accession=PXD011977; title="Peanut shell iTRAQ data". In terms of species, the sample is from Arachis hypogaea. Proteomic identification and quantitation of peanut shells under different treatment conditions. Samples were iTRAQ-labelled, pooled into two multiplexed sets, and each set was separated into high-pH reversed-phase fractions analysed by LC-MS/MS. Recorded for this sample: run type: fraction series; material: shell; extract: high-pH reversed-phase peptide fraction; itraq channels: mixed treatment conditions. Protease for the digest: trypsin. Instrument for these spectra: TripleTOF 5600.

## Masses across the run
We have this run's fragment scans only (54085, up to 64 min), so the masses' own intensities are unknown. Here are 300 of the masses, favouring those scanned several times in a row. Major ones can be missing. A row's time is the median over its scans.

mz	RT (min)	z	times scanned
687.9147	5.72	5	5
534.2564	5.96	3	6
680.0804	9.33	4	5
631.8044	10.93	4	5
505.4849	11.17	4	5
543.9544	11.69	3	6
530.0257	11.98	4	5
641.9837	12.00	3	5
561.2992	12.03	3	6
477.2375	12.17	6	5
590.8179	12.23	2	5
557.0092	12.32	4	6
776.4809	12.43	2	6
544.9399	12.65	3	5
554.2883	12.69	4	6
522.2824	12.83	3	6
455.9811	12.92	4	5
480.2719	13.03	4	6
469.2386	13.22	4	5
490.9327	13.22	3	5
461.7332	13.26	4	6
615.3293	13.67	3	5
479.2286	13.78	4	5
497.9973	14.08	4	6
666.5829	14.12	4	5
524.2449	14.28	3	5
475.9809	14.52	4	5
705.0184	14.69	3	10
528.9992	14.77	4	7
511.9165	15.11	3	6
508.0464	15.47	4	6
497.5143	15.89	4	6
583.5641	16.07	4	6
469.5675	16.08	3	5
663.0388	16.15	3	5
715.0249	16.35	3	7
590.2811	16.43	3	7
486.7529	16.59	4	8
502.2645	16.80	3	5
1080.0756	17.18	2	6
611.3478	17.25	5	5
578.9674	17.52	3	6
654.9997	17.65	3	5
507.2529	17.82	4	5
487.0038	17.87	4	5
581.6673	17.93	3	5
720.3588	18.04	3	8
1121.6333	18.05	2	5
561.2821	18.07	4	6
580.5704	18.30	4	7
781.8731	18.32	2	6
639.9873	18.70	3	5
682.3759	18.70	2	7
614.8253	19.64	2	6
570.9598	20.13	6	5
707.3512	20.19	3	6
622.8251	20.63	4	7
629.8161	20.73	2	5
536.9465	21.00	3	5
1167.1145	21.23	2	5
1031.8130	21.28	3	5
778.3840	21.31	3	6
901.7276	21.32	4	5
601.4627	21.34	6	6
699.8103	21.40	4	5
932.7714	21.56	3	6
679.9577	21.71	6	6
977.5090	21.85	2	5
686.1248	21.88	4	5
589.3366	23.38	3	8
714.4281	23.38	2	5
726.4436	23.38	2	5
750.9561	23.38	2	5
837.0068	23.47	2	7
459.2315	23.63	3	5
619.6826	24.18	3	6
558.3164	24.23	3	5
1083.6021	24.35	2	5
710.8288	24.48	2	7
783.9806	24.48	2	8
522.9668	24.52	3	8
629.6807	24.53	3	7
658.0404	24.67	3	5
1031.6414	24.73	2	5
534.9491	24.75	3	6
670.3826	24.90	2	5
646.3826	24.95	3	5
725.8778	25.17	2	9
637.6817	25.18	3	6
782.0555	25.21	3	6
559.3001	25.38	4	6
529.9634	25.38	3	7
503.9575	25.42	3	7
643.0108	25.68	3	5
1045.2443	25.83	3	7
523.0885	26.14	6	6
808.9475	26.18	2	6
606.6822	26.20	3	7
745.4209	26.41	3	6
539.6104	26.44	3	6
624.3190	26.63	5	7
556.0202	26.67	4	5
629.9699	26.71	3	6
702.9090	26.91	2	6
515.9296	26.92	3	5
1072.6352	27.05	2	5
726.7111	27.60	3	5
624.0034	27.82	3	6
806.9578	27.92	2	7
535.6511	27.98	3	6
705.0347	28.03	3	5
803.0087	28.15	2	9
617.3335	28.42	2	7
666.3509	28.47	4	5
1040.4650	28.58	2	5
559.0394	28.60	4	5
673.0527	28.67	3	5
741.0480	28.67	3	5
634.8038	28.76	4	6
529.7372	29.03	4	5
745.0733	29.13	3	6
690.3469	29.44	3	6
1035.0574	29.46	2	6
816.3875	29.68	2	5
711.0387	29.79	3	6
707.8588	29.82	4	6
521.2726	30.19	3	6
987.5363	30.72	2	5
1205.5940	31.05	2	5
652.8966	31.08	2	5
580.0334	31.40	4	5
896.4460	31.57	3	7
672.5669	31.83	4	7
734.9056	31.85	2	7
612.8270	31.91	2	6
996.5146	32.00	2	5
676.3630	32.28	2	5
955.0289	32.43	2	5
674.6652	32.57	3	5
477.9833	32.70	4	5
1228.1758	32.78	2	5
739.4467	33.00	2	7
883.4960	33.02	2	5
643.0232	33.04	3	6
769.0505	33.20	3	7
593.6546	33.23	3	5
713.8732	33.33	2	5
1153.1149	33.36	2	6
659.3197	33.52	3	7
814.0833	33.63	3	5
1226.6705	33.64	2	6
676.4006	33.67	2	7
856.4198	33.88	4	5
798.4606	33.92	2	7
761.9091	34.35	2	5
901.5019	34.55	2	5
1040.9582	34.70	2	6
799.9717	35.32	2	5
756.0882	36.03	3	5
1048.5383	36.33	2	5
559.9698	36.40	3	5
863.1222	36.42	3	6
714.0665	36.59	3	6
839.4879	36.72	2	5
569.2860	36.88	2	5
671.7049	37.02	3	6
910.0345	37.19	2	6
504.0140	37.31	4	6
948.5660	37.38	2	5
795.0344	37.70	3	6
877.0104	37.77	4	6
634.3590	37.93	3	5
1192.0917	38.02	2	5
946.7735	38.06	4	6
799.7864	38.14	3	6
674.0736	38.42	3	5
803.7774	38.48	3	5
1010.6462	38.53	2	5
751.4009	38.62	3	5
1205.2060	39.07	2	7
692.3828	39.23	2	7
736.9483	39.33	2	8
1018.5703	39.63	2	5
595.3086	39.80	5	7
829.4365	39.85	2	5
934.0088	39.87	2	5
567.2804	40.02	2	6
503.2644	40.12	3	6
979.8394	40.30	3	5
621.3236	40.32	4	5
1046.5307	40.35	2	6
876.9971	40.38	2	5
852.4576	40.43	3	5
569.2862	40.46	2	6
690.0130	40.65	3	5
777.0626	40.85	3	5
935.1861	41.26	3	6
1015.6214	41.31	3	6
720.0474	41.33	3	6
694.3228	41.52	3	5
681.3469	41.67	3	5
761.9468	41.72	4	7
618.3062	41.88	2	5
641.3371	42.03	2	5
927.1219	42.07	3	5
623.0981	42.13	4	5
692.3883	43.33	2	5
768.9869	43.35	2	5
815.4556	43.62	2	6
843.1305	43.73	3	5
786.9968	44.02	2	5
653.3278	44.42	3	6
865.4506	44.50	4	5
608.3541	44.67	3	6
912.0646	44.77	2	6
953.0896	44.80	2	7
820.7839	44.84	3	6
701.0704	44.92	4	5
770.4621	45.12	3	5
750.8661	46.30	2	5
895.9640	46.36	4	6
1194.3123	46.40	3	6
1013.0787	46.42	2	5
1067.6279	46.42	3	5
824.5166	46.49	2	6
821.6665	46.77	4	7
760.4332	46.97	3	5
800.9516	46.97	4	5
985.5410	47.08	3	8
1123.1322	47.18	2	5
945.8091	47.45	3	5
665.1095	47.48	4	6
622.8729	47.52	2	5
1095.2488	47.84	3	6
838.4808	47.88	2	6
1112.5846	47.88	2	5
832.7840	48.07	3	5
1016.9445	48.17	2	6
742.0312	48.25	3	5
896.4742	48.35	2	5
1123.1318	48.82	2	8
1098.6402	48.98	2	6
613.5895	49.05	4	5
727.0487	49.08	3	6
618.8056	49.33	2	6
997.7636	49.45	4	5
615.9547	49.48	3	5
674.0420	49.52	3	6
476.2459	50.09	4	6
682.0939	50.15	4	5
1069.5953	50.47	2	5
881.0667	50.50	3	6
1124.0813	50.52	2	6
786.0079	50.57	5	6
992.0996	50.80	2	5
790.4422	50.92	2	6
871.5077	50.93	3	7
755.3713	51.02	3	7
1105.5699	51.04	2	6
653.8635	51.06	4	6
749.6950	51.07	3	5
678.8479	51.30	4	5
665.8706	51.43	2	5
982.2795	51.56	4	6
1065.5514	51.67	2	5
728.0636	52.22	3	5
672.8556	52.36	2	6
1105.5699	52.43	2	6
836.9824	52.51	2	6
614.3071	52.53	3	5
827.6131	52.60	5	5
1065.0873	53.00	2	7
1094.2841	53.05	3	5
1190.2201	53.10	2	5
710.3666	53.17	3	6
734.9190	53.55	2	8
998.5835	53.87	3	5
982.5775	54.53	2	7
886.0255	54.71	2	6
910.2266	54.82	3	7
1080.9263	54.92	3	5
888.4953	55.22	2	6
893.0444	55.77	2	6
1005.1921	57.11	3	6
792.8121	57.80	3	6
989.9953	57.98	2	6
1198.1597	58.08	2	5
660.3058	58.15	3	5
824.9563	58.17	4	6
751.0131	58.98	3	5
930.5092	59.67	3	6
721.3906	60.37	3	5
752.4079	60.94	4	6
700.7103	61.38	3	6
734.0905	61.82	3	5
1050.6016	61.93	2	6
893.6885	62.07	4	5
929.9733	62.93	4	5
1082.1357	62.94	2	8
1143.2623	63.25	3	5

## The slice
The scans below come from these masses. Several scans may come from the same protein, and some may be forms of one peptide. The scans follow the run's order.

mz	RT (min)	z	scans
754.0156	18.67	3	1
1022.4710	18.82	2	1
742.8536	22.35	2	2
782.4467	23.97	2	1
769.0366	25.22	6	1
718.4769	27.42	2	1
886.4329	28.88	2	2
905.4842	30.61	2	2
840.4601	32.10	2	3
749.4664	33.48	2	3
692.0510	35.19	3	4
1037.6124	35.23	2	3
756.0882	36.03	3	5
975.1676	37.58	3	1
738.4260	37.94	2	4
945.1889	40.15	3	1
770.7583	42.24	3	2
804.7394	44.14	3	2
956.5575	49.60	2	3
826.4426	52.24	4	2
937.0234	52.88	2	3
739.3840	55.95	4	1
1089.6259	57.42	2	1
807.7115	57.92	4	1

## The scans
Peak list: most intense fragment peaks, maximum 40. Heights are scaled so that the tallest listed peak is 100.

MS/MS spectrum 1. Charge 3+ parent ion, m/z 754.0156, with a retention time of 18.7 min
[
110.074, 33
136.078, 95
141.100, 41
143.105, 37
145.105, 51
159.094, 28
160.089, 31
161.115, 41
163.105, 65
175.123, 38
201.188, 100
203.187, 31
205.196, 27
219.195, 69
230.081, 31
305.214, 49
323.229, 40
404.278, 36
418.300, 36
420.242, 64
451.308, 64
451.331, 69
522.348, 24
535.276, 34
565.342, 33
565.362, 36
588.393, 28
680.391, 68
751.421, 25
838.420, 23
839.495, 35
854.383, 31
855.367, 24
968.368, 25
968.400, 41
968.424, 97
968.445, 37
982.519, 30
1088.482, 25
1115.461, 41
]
Plausible peptides: {"[iTRAQ8plex]-DDGFDNFYGSSAN[Deamidated]NK[iTRAQ8plex]": "98%"}
Protein: Arf-GAP domain-containing protein (Ahy_B06g081989, A0A444YMM3)
Ion assignments: 565.36 y2; 680.39 y3; 751.42 y4; 982.52 y7; 420.24 b1; 535.28 b2; 854.38 b5; 968.42 b6; 136.08 imm(Y); 305.21 tag ion

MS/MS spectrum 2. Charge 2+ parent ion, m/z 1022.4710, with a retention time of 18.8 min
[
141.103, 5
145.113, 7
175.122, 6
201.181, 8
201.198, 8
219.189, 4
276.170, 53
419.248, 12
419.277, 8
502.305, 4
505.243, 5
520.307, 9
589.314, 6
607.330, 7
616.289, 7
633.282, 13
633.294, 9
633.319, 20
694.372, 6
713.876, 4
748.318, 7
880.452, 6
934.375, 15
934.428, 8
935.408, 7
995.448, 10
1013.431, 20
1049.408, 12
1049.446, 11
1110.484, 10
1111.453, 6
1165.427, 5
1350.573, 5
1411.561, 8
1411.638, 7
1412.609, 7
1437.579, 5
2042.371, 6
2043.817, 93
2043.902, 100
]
Plausible peptides: {"[iTRAQ8plex]-NTSSWDDWDQNDTR": "99%"}
Protein: Arf-GAP domain-containing protein (Ahy_B06g081989, A0A444YMM3)
Ion assignments: 175.12 y1; 276.17 y2; 505.24 y4; 633.29 y5; 748.32 y6; 1049.45 y8; 1437.58 y11; 419.25 b1; 520.31 b2; 607.33 b3; 694.37 b4; 880.45 b5; 1110.48 b7; 1411.64 b9; 502.31 b2-H2O; 589.31 b3-H2O; 1013.43 precursor-H2O++; 2043.90 precursor

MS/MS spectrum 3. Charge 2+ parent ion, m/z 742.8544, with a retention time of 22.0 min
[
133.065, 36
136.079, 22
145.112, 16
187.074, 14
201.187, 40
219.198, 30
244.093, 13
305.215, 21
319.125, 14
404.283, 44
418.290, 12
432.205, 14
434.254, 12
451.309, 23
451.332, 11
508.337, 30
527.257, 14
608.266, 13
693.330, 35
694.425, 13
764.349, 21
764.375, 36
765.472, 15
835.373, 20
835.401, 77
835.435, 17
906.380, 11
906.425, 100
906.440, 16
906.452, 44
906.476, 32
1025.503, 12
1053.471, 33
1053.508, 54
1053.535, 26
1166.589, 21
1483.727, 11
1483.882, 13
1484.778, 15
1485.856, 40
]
Plausible peptides: {"[iTRAQ8plex]-SADDAAAFIGEN": "99%"}
Protein: Protein disulfide-isomerase (Ahy_A07g033739, A0A445C9Y8)
Ion assignments: 319.13 y3; 432.21 y4; 693.33 b4; 764.38 b5; 835.40 b6; 906.45 b7; 1053.51 b8; 1166.59 b9; 244.09 y2-H2O

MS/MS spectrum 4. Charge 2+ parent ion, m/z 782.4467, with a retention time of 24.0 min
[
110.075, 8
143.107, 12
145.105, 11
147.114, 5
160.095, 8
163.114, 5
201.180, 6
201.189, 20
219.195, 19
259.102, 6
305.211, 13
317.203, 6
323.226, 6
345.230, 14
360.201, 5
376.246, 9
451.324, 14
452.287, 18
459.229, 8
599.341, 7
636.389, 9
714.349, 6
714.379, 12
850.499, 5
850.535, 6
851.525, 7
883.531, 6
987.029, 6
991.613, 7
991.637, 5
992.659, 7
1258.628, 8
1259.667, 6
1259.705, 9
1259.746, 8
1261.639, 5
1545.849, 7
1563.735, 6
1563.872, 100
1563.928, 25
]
Plausible peptides: {"[iTRAQ8plex]-FFN[Deamidated]TLNAK[iTRAQ8plex]": "60%"}
Protein: Protein disulfide-isomerase (Ahy_A07g033739, A0A445C9Y8), if the peptide is right
Ion assignments: 451.32 y1; 636.39 y3; 850.54 y5; 452.29 b1; 599.34 b2; 714.38 b3

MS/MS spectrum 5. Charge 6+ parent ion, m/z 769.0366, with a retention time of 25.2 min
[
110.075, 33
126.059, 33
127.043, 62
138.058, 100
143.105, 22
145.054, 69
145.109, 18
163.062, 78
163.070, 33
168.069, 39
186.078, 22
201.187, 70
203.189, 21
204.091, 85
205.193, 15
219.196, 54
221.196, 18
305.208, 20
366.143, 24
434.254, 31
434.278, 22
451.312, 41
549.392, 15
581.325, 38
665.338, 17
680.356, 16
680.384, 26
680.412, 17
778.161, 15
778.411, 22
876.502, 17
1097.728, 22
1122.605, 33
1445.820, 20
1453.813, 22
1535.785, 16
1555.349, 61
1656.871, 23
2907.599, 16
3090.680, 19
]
Plausible peptides: {"[iTRAQ8plex]-EFVLTLDHSNFSDTIK[iTRAQ8plex]K[iTRAQ8plex] with an N-glycan of about 1703 Da, composition not settled": "90%"}
Protein: Protein disulfide-isomerase (Ahy_A07g033739, A0A445C9Y8)
Ion assignments: 451.31 y1; 1097.73 y4; 434.25 b1; 581.33 b2; 680.38 b3; 876.50 b5-H2O; 168.07 HexNAc-2H2O oxonium; 186.08 HexNAc-H2O oxonium; 204.09 HexNAc oxonium; 366.14 HexHexNAc oxonium; 1453.81 Y0++; 1555.35 Y1++; 1656.87 Y2++; 305.21 tag ion

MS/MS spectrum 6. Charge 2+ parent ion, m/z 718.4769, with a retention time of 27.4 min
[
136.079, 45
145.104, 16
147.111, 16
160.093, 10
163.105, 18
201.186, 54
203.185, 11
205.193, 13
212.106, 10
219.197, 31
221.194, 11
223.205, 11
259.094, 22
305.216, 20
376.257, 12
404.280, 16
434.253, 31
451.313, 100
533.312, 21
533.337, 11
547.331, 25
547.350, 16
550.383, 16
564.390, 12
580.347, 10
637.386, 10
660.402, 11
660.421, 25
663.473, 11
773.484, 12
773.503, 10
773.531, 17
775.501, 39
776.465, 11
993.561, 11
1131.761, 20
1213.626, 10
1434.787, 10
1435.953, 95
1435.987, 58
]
Plausible peptides: {"[iTRAQ8plex]-ELIIIVK[iTRAQ8plex]": "95%"}
Protein: Coatomer subunit alpha (Ahy_B03g068055, A0A445A8G9)
Ion assignments: 451.31 y1; 550.38 y2; 663.47 y3; 434.25 b1; 547.33 b2; 660.42 b3; 773.50 b4; 1435.95 precursor

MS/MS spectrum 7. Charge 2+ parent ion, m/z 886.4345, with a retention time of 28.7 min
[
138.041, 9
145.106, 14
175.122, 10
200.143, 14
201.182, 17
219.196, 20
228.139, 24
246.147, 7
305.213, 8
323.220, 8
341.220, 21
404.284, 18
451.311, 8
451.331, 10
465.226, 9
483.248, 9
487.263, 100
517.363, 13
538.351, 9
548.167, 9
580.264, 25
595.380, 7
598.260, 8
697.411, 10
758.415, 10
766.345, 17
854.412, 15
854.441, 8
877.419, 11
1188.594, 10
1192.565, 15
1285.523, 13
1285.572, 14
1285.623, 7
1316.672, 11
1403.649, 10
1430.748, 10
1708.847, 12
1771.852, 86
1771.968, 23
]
Plausible peptides: {"[iTRAQ8plex]-C[Carbamidomethyl]DWIFGSDPQSR": "90%"}
Protein: Peptidase A1 domain-containing protein (Ahy_B06g083475, A0A444YPT7)
Ion assignments: 487.26 y4; 1192.57 y10; 580.26 b2; 766.35 b3; 1285.57 b8; 877.42 precursor-H2O++

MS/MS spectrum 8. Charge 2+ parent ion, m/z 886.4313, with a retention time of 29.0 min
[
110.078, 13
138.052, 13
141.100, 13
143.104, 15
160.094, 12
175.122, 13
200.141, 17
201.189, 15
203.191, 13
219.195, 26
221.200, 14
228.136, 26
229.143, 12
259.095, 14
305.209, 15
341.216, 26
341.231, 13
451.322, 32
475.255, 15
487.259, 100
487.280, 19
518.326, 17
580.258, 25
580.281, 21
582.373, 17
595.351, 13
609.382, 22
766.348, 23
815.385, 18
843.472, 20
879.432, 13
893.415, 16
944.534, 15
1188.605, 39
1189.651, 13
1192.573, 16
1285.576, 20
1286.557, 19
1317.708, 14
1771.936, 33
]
The same precursor as scan 7 and at about the same time. Shared peaks include that scan's b3, b8, y4 and y10.
Plausible peptides: {"[iTRAQ8plex]-C[Carbamidomethyl]DWIFGSDPQSR": "90%"}
Protein: Peptidase A1 domain-containing protein (Ahy_B06g083475, A0A444YPT7)
Ion assignments: 175.12 y1; 487.26 y4; 893.42 y8; 1192.57 y10; 580.28 b2; 766.35 b3; 879.43 b4; 1285.58 b8

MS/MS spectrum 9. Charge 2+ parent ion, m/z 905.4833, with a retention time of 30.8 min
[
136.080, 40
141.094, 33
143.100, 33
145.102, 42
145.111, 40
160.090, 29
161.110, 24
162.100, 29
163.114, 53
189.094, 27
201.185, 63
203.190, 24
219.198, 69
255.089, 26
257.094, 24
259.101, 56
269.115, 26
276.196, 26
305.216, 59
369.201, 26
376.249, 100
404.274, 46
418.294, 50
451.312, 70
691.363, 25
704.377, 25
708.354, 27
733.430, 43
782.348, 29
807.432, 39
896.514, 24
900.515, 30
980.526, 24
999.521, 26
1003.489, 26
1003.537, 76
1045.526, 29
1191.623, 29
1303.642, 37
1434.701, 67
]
Plausible peptides: {"[iTRAQ8plex]-AMGGSVPFEEALAAR": "90%"}
Protein: phosphoserine phosphatase (Ahy_B10g105265, A0A444X7N1)
Ion assignments: 1003.54 y9; 1303.64 y13; 1434.70 y14; 376.25 b1; 708.35 b5; 807.43 b6

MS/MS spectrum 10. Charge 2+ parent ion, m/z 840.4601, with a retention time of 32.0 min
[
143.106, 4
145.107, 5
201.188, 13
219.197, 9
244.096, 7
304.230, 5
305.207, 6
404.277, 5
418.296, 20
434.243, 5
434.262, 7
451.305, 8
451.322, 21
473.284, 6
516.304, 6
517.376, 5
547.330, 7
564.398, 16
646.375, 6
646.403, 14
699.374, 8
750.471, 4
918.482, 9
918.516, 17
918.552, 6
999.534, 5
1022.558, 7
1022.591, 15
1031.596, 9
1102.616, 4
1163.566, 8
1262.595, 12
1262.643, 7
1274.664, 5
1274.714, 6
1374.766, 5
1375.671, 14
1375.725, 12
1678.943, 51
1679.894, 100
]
Plausible peptides: {"[iTRAQ8plex]-LVEMGFPEAQVR": "90%"}
Protein: E2 ubiquitin-conjugating enzyme (Ahy_A08g041189, A0A445C1Y5)
Ion assignments: 473.28 y4; 699.37 y6; 1163.57 y10; 1262.64 y11; 418.30 b1; 646.40 b3

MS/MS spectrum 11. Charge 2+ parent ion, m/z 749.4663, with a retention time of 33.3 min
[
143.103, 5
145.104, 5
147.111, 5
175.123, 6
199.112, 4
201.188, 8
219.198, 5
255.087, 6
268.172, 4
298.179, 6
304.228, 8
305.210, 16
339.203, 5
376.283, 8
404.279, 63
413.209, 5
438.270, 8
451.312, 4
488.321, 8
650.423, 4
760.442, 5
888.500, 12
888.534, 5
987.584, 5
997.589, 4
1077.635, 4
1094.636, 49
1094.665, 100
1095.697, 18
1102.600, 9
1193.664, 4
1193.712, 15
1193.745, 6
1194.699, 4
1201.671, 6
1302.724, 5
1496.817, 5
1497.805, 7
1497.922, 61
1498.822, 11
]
Plausible peptides: {"[iTRAQ8plex]-VPGLAVVIVGNR": "60%"}
Protein: Uncharacterized protein (Ahy_B06g080530, A0A444YI88), if the peptide is right
Ion assignments: 1094.67 y11; 404.28 b1; 1077.64 y11-NH3; 376.28 a1; 339.20 internal-PGLA; 438.27 internal-PGLAV; 305.21 tag ion

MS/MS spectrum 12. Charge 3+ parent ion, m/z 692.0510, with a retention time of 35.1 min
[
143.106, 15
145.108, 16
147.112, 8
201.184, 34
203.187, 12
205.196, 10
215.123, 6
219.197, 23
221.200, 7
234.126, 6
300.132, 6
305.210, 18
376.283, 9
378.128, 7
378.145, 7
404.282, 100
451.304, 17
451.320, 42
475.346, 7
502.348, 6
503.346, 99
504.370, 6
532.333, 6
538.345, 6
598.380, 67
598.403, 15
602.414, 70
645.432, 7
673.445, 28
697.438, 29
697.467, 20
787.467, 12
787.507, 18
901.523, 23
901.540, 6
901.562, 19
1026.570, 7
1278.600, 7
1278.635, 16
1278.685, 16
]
Plausible peptides: {"[iTRAQ8plex]-VVVANNFDDVVFK[iTRAQ8plex]": "99%"}
Protein: Protein disulfide-isomerase (Ahy_A07g033739, A0A445C9Y8)
Ion assignments: 451.32 y1; 598.38 y2; 697.47 y3; 1026.57 y6; 404.28 b1; 503.35 b2; 602.41 b3; 673.45 b4; 787.51 b5; 901.54 b6; 1278.69 b9; 376.28 a1; 475.35 a2; 300.13 internal-ANN; 378.13 internal-FDD; 305.21 tag ion

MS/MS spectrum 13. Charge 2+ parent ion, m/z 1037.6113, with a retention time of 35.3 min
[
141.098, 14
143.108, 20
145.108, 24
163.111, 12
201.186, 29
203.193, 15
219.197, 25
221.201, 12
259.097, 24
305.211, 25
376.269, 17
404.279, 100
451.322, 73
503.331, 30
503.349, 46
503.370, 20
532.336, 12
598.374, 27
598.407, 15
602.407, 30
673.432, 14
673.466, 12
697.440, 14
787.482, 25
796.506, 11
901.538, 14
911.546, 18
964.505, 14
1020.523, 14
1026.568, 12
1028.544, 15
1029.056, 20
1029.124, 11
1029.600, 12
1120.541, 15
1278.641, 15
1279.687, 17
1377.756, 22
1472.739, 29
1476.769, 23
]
The same neutral mass as scan 12, at another charge and at about the same time. The peaks in common include that scan's b1, b2, b3, b6, y1 and y6.
Plausible peptides: {"[iTRAQ8plex]-VVVANNFDDVVFK[iTRAQ8plex]": "99%"}
Protein: Protein disulfide-isomerase (Ahy_A07g033739, A0A445C9Y8)
Ion assignments: 451.32 y1; 911.55 y5; 1026.57 y6; 404.28 b1; 503.35 b2; 602.41 b3; 673.47 b4; 787.48 b5; 901.54 b6; 1278.64 b9; 1377.76 b10; 305.21 tag ion

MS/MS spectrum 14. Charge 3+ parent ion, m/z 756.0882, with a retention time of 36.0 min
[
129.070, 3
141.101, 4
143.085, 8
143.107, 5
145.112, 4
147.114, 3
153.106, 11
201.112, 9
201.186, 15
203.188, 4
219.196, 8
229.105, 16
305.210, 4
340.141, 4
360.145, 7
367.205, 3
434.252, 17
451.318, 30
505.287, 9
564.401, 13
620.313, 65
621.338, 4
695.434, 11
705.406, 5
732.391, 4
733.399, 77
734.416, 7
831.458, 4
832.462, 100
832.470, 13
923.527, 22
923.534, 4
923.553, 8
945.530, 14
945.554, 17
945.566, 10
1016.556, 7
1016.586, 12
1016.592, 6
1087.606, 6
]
Plausible peptides: {"[iTRAQ8plex]-EADIVIAAAGQPMMIK[iTRAQ8plex]": "99%"}
Protein: Uncharacterized protein (Ahy_B06g080530, A0A444YI88)
Ion assignments: 451.32 y1; 564.40 y2; 695.43 y3; 923.53 y5; 434.25 b1; 505.29 b2; 620.31 b3; 733.40 b4; 832.47 b5; 945.55 b6; 1016.59 b7; 705.41 a4; 305.21 tag ion

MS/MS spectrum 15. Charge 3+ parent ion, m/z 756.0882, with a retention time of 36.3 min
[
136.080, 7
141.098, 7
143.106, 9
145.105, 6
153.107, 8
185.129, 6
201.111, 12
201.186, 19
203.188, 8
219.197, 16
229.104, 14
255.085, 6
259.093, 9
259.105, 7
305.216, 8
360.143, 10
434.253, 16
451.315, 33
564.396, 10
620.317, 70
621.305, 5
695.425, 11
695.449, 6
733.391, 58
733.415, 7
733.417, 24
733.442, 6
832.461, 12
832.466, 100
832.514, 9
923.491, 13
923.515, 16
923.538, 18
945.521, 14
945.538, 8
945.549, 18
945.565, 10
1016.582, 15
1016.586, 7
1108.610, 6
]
The same precursor as scan 14 and at about the same time. Recurring here: that scan's b4, b5, b6, b7, y1, y2, y3 and y5.
Plausible peptides: {"[iTRAQ8plex]-EADIVIAAAGQPMMIK[iTRAQ8plex]": "99%"}
Protein: Uncharacterized protein (Ahy_B06g080530, A0A444YI88)
Ion assignments: 451.32 y1; 564.40 y2; 695.45 y3; 923.54 y5; 1108.61 y7; 434.25 b1; 620.32 b3; 733.39 b4; 832.47 b5; 945.55 b6; 1016.59 b7; 185.13 internal-IA

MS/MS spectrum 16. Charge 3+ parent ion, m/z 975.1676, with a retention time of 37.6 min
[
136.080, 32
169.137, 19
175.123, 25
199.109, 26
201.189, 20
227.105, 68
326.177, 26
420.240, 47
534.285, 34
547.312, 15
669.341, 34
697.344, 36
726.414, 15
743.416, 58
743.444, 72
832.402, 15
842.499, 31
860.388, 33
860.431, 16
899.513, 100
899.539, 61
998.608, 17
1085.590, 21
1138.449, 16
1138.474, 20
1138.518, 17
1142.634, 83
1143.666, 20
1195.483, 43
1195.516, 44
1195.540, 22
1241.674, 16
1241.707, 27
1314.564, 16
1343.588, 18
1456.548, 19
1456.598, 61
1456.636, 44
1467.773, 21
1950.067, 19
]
Plausible peptides: {"[iTRAQ8plex]-DNYYDYGFNPEVGSVGVPVASTIR": "99%"}
Protein: Lysosomal beta A mannosidase (Ahy_B06g081053, A0A444YK12)
Ion assignments: 547.31 y5; 743.44 y7; 842.50 y8; 899.54 y9; 998.61 y10; 1142.63 y12; 1241.71 y13; 420.24 b1; 534.29 b2; 697.34 b3; 1138.52 b6; 1195.52 b7; 1456.64 b9; 726.41 y7-NH3; 669.34 a3

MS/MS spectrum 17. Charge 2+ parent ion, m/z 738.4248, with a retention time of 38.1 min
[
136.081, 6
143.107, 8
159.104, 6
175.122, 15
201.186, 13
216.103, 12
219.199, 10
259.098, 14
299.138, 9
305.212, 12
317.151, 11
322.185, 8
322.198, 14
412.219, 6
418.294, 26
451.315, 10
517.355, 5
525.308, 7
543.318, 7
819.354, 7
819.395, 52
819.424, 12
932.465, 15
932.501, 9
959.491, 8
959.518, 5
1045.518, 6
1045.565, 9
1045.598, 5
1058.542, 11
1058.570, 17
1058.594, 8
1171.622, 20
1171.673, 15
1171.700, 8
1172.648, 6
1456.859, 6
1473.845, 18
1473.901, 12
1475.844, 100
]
Plausible peptides: {"[iTRAQ8plex]-LVQNVSGWLR": "90%"}
Protein: HSR203J protein (hsr203J, D5LG62)
Ion assignments: 175.12 y1; 959.52 y8; 1058.57 y9; 418.29 b1; 517.36 b2; 1171.62 b8-NH3; 305.21 tag ion

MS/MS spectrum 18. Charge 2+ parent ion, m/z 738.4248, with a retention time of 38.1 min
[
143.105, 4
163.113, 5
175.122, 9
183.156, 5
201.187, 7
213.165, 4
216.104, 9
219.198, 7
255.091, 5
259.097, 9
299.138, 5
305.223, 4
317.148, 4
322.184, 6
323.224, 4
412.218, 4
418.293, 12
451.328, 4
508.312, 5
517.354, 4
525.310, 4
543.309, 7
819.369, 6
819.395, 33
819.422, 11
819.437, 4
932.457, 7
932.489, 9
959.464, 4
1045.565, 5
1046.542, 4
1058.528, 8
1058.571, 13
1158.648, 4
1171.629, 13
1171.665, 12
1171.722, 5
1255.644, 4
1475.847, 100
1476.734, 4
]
Plausible peptides: {"[iTRAQ8plex]-LVQNVSGWLR": "60%"}
Protein: HSR203J protein (hsr203J, D5LG62), if the peptide is right
Ion assignments: 1058.57 y9; 418.29 b1; 1171.63 b8-NH3

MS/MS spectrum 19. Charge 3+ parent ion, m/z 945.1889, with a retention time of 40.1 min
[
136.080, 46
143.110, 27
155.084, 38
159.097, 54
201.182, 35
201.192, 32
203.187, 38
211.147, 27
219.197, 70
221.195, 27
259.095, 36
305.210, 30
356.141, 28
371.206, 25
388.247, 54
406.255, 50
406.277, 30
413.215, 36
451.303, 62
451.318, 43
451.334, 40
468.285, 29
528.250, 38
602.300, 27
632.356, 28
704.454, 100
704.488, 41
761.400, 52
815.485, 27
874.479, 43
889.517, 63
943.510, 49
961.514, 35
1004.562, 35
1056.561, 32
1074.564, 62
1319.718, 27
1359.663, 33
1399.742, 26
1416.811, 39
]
Plausible peptides: {"[iTRAQ8plex]-TPEELSIWTGPPFANGQPGVK[iTRAQ8plex]": "90%"}
Protein: Eukaryotic translation initiation factor 2A (Ahy_B10g102878, A0A444X2Q7)
Ion assignments: 451.32 y1; 704.45 y4; 406.26 b1; 632.36 b3; 761.40 b4; 874.48 b5; 961.51 b6; 815.49 y5-NH3; 943.51 b6-H2O; 305.21 tag ion

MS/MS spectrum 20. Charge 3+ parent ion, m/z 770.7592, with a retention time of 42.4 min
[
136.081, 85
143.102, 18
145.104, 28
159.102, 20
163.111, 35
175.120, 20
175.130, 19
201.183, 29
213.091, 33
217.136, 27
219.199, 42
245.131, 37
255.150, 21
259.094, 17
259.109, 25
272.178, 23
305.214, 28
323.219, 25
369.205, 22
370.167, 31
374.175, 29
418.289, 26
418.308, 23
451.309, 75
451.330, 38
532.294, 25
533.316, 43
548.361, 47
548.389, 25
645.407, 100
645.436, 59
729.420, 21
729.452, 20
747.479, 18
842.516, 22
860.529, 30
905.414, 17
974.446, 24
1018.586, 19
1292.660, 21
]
Plausible peptides: {"[iTRAQ8plex]-IDITLPDGYPFEPPK[iTRAQ8plex]": "90%"}
Protein: E2 ubiquitin-conjugating enzyme (Ahy_A08g041189, A0A445C1Y5)
Ion assignments: 451.31 y1; 548.36 y2; 645.44 y3; 323.22 y3++; 1018.59 y6; 418.29 b1; 533.32 b2; 860.53 b5; 729.45 b4-H2O; 842.52 b5-H2O

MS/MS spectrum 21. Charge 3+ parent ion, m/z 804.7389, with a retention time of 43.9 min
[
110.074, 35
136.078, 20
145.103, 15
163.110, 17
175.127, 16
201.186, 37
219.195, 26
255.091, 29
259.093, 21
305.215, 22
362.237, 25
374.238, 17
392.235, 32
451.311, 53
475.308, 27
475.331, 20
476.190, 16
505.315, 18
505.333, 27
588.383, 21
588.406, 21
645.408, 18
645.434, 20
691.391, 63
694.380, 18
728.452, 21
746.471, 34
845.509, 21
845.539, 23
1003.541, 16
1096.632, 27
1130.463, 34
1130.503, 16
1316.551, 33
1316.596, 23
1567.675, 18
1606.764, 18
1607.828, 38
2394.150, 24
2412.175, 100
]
Plausible peptides: {"[iTRAQ8plex]-GLLGTVHNWC[Carbamidomethyl]EAFSTYPR": "90%"}
Protein: Methyltransferase (Ahy_B02g058662, A0A445AF18)
Ion assignments: 1130.50 y9; 1316.55 y10; 1567.68 y12; 362.24 b1; 588.41 b3; 645.43 b4; 746.47 b5; 845.54 b6; 1096.63 b8; 728.45 b5-H2O; 136.08 imm(Y); 305.22 tag ion

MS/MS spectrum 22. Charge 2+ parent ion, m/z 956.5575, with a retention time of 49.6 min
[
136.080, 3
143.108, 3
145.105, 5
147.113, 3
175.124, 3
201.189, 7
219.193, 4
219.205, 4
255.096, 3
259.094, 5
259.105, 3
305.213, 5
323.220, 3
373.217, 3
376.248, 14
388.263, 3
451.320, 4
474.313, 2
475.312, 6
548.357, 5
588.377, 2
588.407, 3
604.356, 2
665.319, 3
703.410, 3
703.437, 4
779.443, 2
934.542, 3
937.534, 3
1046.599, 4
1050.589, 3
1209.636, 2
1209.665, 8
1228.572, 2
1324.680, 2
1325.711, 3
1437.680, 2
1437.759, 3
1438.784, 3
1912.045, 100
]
Plausible peptides: {"[iTRAQ8plex]-AVLDYALFQLTPTR": "99%"}
Protein: COP1-interacting protein (Ahy_B05g075527, A0A444Z1F7)
Ion assignments: 373.22 y3; 1046.60 y9; 1209.67 y10; 1324.68 y11; 1437.76 y12; 376.25 b1; 475.31 b2; 588.41 b3; 703.44 b4; 937.53 b6; 305.21 tag ion

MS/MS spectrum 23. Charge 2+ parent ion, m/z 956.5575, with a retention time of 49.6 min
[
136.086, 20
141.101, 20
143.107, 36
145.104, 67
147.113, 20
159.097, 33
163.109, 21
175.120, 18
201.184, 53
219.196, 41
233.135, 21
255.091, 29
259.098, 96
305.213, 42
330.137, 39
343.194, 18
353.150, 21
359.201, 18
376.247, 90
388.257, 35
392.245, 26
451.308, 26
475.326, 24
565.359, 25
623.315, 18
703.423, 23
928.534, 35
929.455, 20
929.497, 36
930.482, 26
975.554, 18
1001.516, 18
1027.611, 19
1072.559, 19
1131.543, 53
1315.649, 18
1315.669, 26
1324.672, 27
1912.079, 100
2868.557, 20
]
Same precursor as scan 22 and at about the same time. Shared peaks include scan 22's b1, b4 and y11.
Plausible peptides: {"[iTRAQ8plex]-AVLDYALFQLTPTR": "90%"}
Protein: COP1-interacting protein (Ahy_B05g075527, A0A444Z1F7)
Ion assignments: 175.12 y1; 975.55 y8; 1324.67 y11; 376.25 b1; 703.42 b4; 1912.08 precursor

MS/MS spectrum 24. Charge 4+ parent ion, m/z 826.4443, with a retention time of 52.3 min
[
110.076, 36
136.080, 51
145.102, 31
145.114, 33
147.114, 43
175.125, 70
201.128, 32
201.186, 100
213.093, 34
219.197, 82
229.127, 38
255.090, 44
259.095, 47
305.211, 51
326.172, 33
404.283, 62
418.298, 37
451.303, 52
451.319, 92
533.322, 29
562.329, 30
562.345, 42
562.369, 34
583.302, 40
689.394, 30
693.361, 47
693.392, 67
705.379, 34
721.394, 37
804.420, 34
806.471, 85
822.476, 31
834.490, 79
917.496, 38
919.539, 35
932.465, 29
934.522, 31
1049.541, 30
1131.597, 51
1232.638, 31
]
Plausible peptides: {"[iTRAQ8plex]-VTGMLLEM[Oxidation]DQPEVLHLIESPDALK[iTRAQ8plex]": "60%"}
Protein: Polyadenylate-binding protein (Ahy_A06g030930, A0A445CXW8), if the peptide is right
Ion assignments: 451.32 y1; 404.28 b1; 562.35 b3; 693.39 b4; 806.47 b5; 305.21 tag ion

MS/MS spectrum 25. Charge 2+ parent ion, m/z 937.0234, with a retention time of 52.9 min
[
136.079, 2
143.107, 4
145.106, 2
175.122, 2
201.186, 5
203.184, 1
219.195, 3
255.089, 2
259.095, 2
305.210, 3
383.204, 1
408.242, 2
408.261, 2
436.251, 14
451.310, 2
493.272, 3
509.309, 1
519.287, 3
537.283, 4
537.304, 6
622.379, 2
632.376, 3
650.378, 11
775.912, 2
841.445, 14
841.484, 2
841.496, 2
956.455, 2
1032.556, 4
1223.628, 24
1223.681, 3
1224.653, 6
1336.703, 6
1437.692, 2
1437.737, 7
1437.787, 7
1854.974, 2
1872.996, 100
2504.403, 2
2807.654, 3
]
Plausible peptides: {"[iTRAQ8plex]-MTLPVADYFSLVGR": "90%"}
Protein: Peptidase A1 domain-containing protein (Ahy_B06g083475, A0A444YPT7)
Ion assignments: 175.12 y1; 841.45 y7; 956.46 y8; 1223.63 y11; 1336.70 y12; 1437.79 y13; 436.25 b1; 537.30 b2; 650.38 b3; 1032.56 b7; 519.29 b2-H2O; 632.38 b3-H2O; 408.26 a1; 509.31 a2; 622.38 a3; 1873.00 precursor; 305.21 tag ion

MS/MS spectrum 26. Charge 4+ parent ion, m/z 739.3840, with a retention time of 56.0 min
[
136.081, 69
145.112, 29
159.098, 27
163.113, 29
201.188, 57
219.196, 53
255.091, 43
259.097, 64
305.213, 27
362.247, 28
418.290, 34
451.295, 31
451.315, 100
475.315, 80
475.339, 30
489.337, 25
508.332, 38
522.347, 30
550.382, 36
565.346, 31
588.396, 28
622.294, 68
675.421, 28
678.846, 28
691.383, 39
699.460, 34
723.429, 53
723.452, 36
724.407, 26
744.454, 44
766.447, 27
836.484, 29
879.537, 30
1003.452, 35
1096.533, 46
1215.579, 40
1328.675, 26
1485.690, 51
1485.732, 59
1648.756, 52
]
Plausible peptides: {"[iTRAQ8plex]-AQGPHDEGFLEYLEDIIGTNK[iTRAQ8plex]": "90%"}
Protein: Structural maintenance of chromosomes protein (Ahy_A10g047678, A0A445B334)
Ion assignments: 451.32 y1; 723.43 y4; 1096.53 b8; 622.29 b9++; 678.85 b10++; 1485.73 b11; 305.21 tag ion

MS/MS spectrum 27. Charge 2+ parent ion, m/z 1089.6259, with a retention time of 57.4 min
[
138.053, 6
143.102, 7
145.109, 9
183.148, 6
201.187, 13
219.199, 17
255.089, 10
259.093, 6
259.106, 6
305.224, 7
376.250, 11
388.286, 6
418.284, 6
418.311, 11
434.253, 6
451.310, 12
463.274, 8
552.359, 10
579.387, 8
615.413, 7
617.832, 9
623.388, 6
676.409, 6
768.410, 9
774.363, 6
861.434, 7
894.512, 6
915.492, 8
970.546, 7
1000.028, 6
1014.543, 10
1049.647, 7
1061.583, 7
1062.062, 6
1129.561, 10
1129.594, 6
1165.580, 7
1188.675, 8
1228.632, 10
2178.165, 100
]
Plausible peptides: {"[iTRAQ8plex]-ASFSAFVDVLTLATK[iTRAQ8plex]": "99%"}
Protein: EKC/KEOPS complex subunit (Ahy_A08g037995, A0A445BSB8)
Ion assignments: 451.31 y1; 552.36 y2; 376.25 b1; 463.27 b2; 768.41 b5; 915.49 b6; 1014.54 b7; 1129.59 b8; 1228.63 b9; 623.39 y9-H2O++

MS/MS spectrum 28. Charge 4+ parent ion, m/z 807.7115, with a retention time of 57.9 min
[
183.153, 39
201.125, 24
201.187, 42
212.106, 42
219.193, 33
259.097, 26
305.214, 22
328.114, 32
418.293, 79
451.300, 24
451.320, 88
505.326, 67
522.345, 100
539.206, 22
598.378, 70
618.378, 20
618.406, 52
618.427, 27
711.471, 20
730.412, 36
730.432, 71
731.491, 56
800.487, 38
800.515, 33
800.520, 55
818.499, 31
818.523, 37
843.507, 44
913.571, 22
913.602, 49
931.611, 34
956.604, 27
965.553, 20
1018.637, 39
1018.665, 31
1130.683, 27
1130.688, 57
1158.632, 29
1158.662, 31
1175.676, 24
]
Plausible peptides: {"[iTRAQ8plex]-TVLLSIQALLSAPNPDDPLSENIAK[iTRAQ8plex]": "90%"}
Protein: E2 ubiquitin-conjugating enzyme (Ahy_A03g014773, Q45W77)
Ion assignments: 451.32 y1; 522.35 y2; 965.55 y6; 1175.68 y8; 505.33 b2; 618.41 b3; 731.49 b4; 818.52 b5; 931.61 b6; 1130.69 b8; 1158.66 y8-NH3; 800.52 b5-H2O; 913.60 b6-H2O; 328.11 internal-PDD; 539.21 internal-PNPDD

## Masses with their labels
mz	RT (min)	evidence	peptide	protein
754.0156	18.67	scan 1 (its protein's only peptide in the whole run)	[iTRAQ8plex]-DDGFDNFYGSSAN[Deamidated]NK[iTRAQ8plex]	Arf-GAP domain-containing protein (A0A444YMM3) (rests on one peptide)
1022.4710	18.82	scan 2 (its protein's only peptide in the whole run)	[iTRAQ8plex]-NTSSWDDWDQNDTR	Arf-GAP domain-containing protein (A0A444YMM3) (rests on one peptide)
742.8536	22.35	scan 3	[iTRAQ8plex]-SADDAAAFIGEN	Protein disulfide-isomerase (A0A445C9Y8)
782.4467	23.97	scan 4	[iTRAQ8plex]-FFN[Deamidated]TLNAK[iTRAQ8plex] (uncertain)	Protein disulfide-isomerase (A0A445C9Y8), if the peptide is right
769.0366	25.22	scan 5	[iTRAQ8plex]-EFVLTLDHSNFSDTIK[iTRAQ8plex]K[iTRAQ8plex], glycosylated (about 1703 Da of glycan, composition uncertain)	Protein disulfide-isomerase (A0A445C9Y8)
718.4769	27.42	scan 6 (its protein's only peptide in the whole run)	[iTRAQ8plex]-ELIIIVK[iTRAQ8plex]	Coatomer subunit alpha (A0A445A8G9) (rests on one peptide)
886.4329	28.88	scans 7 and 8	[iTRAQ8plex]-C[Carbamidomethyl]DWIFGSDPQSR	Peptidase A1 domain-containing protein (A0A444YPT7)
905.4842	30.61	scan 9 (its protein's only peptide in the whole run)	[iTRAQ8plex]-AMGGSVPFEEALAAR	phosphoserine phosphatase (A0A444X7N1) (rests on one peptide)
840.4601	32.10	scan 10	[iTRAQ8plex]-LVEMGFPEAQVR	E2 ubiquitin-conjugating enzyme (A0A445C1Y5)
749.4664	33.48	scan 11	[iTRAQ8plex]-VPGLAVVIVGNR (uncertain)	Uncharacterized protein (A0A444YI88), if the peptide is right
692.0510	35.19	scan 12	[iTRAQ8plex]-VVVANNFDDVVFK[iTRAQ8plex]	Protein disulfide-isomerase (A0A445C9Y8)
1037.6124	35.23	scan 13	[iTRAQ8plex]-VVVANNFDDVVFK[iTRAQ8plex]	Protein disulfide-isomerase (A0A445C9Y8)
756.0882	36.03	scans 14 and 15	[iTRAQ8plex]-EADIVIAAAGQPMMIK[iTRAQ8plex]	Uncharacterized protein (A0A444YI88)
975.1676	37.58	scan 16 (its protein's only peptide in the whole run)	[iTRAQ8plex]-DNYYDYGFNPEVGSVGVPVASTIR	Lysosomal beta A mannosidase (A0A444YK12) (rests on one peptide)
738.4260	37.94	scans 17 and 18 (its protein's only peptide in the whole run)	[iTRAQ8plex]-LVQNVSGWLR	hsr203J (rests on one peptide)
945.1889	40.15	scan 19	[iTRAQ8plex]-TPEELSIWTGPPFANGQPGVK[iTRAQ8plex]	Eukaryotic translation initiation factor 2A (A0A444X2Q7)
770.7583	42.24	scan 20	[iTRAQ8plex]-IDITLPDGYPFEPPK[iTRAQ8plex]	E2 ubiquitin-conjugating enzyme (A0A445C1Y5)
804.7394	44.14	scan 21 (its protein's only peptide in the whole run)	[iTRAQ8plex]-GLLGTVHNWC[Carbamidomethyl]EAFSTYPR	Methyltransferase (A0A445AF18) (rests on one peptide)
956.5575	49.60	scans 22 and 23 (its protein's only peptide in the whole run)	[iTRAQ8plex]-AVLDYALFQLTPTR	COP1-interacting protein (A0A444Z1F7) (rests on one peptide)
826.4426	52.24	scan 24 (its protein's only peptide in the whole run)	[iTRAQ8plex]-VTGMLLEM[Oxidation]DQPEVLHLIESPDALK[iTRAQ8plex] (uncertain)	Polyadenylate-binding protein (A0A445CXW8), if the peptide is right (rests on one peptide)
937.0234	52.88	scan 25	[iTRAQ8plex]-MTLPVADYFSLVGR	Peptidase A1 domain-containing protein (A0A444YPT7)
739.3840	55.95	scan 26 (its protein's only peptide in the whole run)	[iTRAQ8plex]-AQGPHDEGFLEYLEDIIGTNK[iTRAQ8plex]	Structural maintenance of chromosomes protein (A0A445B334) (rests on one peptide)
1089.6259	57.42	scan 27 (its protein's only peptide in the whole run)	[iTRAQ8plex]-ASFSAFVDVLTLATK[iTRAQ8plex]	EKC/KEOPS complex subunit (A0A445BSB8) (rests on one peptide)
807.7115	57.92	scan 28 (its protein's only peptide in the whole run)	[iTRAQ8plex]-TVLLSIQALLSAPNPDDPLSENIAK[iTRAQ8plex]	E2 ubiquitin-conjugating enzyme (Q45W77) (rests on one peptide)

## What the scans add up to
- Scans 1 and 2: 2 peptides of Arf-GAP domain-containing protein (Ahy_B06g081989, A0A444YMM3). These scans cover residues 421-434 and 530-544 of its 590 residues.
- Scans 3, 5, 12 and 13: 3 peptides of Protein disulfide-isomerase (Ahy_A07g033739, A0A445C9Y8). These scans cover residues 34-50, 153-164 and 382-394 of its 509 residues. Scan 4 may belong here too.
- Scans 7, 8 and 25: 2 peptides of Peptidase A1 domain-containing protein (Ahy_B06g083475, A0A444YPT7). These scans cover residues 157-168 and 402-415 of its 472 residues.
- Scans 10 and 20: 2 peptides of E2 ubiquitin-conjugating enzyme (Ahy_A08g041189, A0A445C1Y5). These scans cover residues 54-68 and 179-190 of its 208 residues.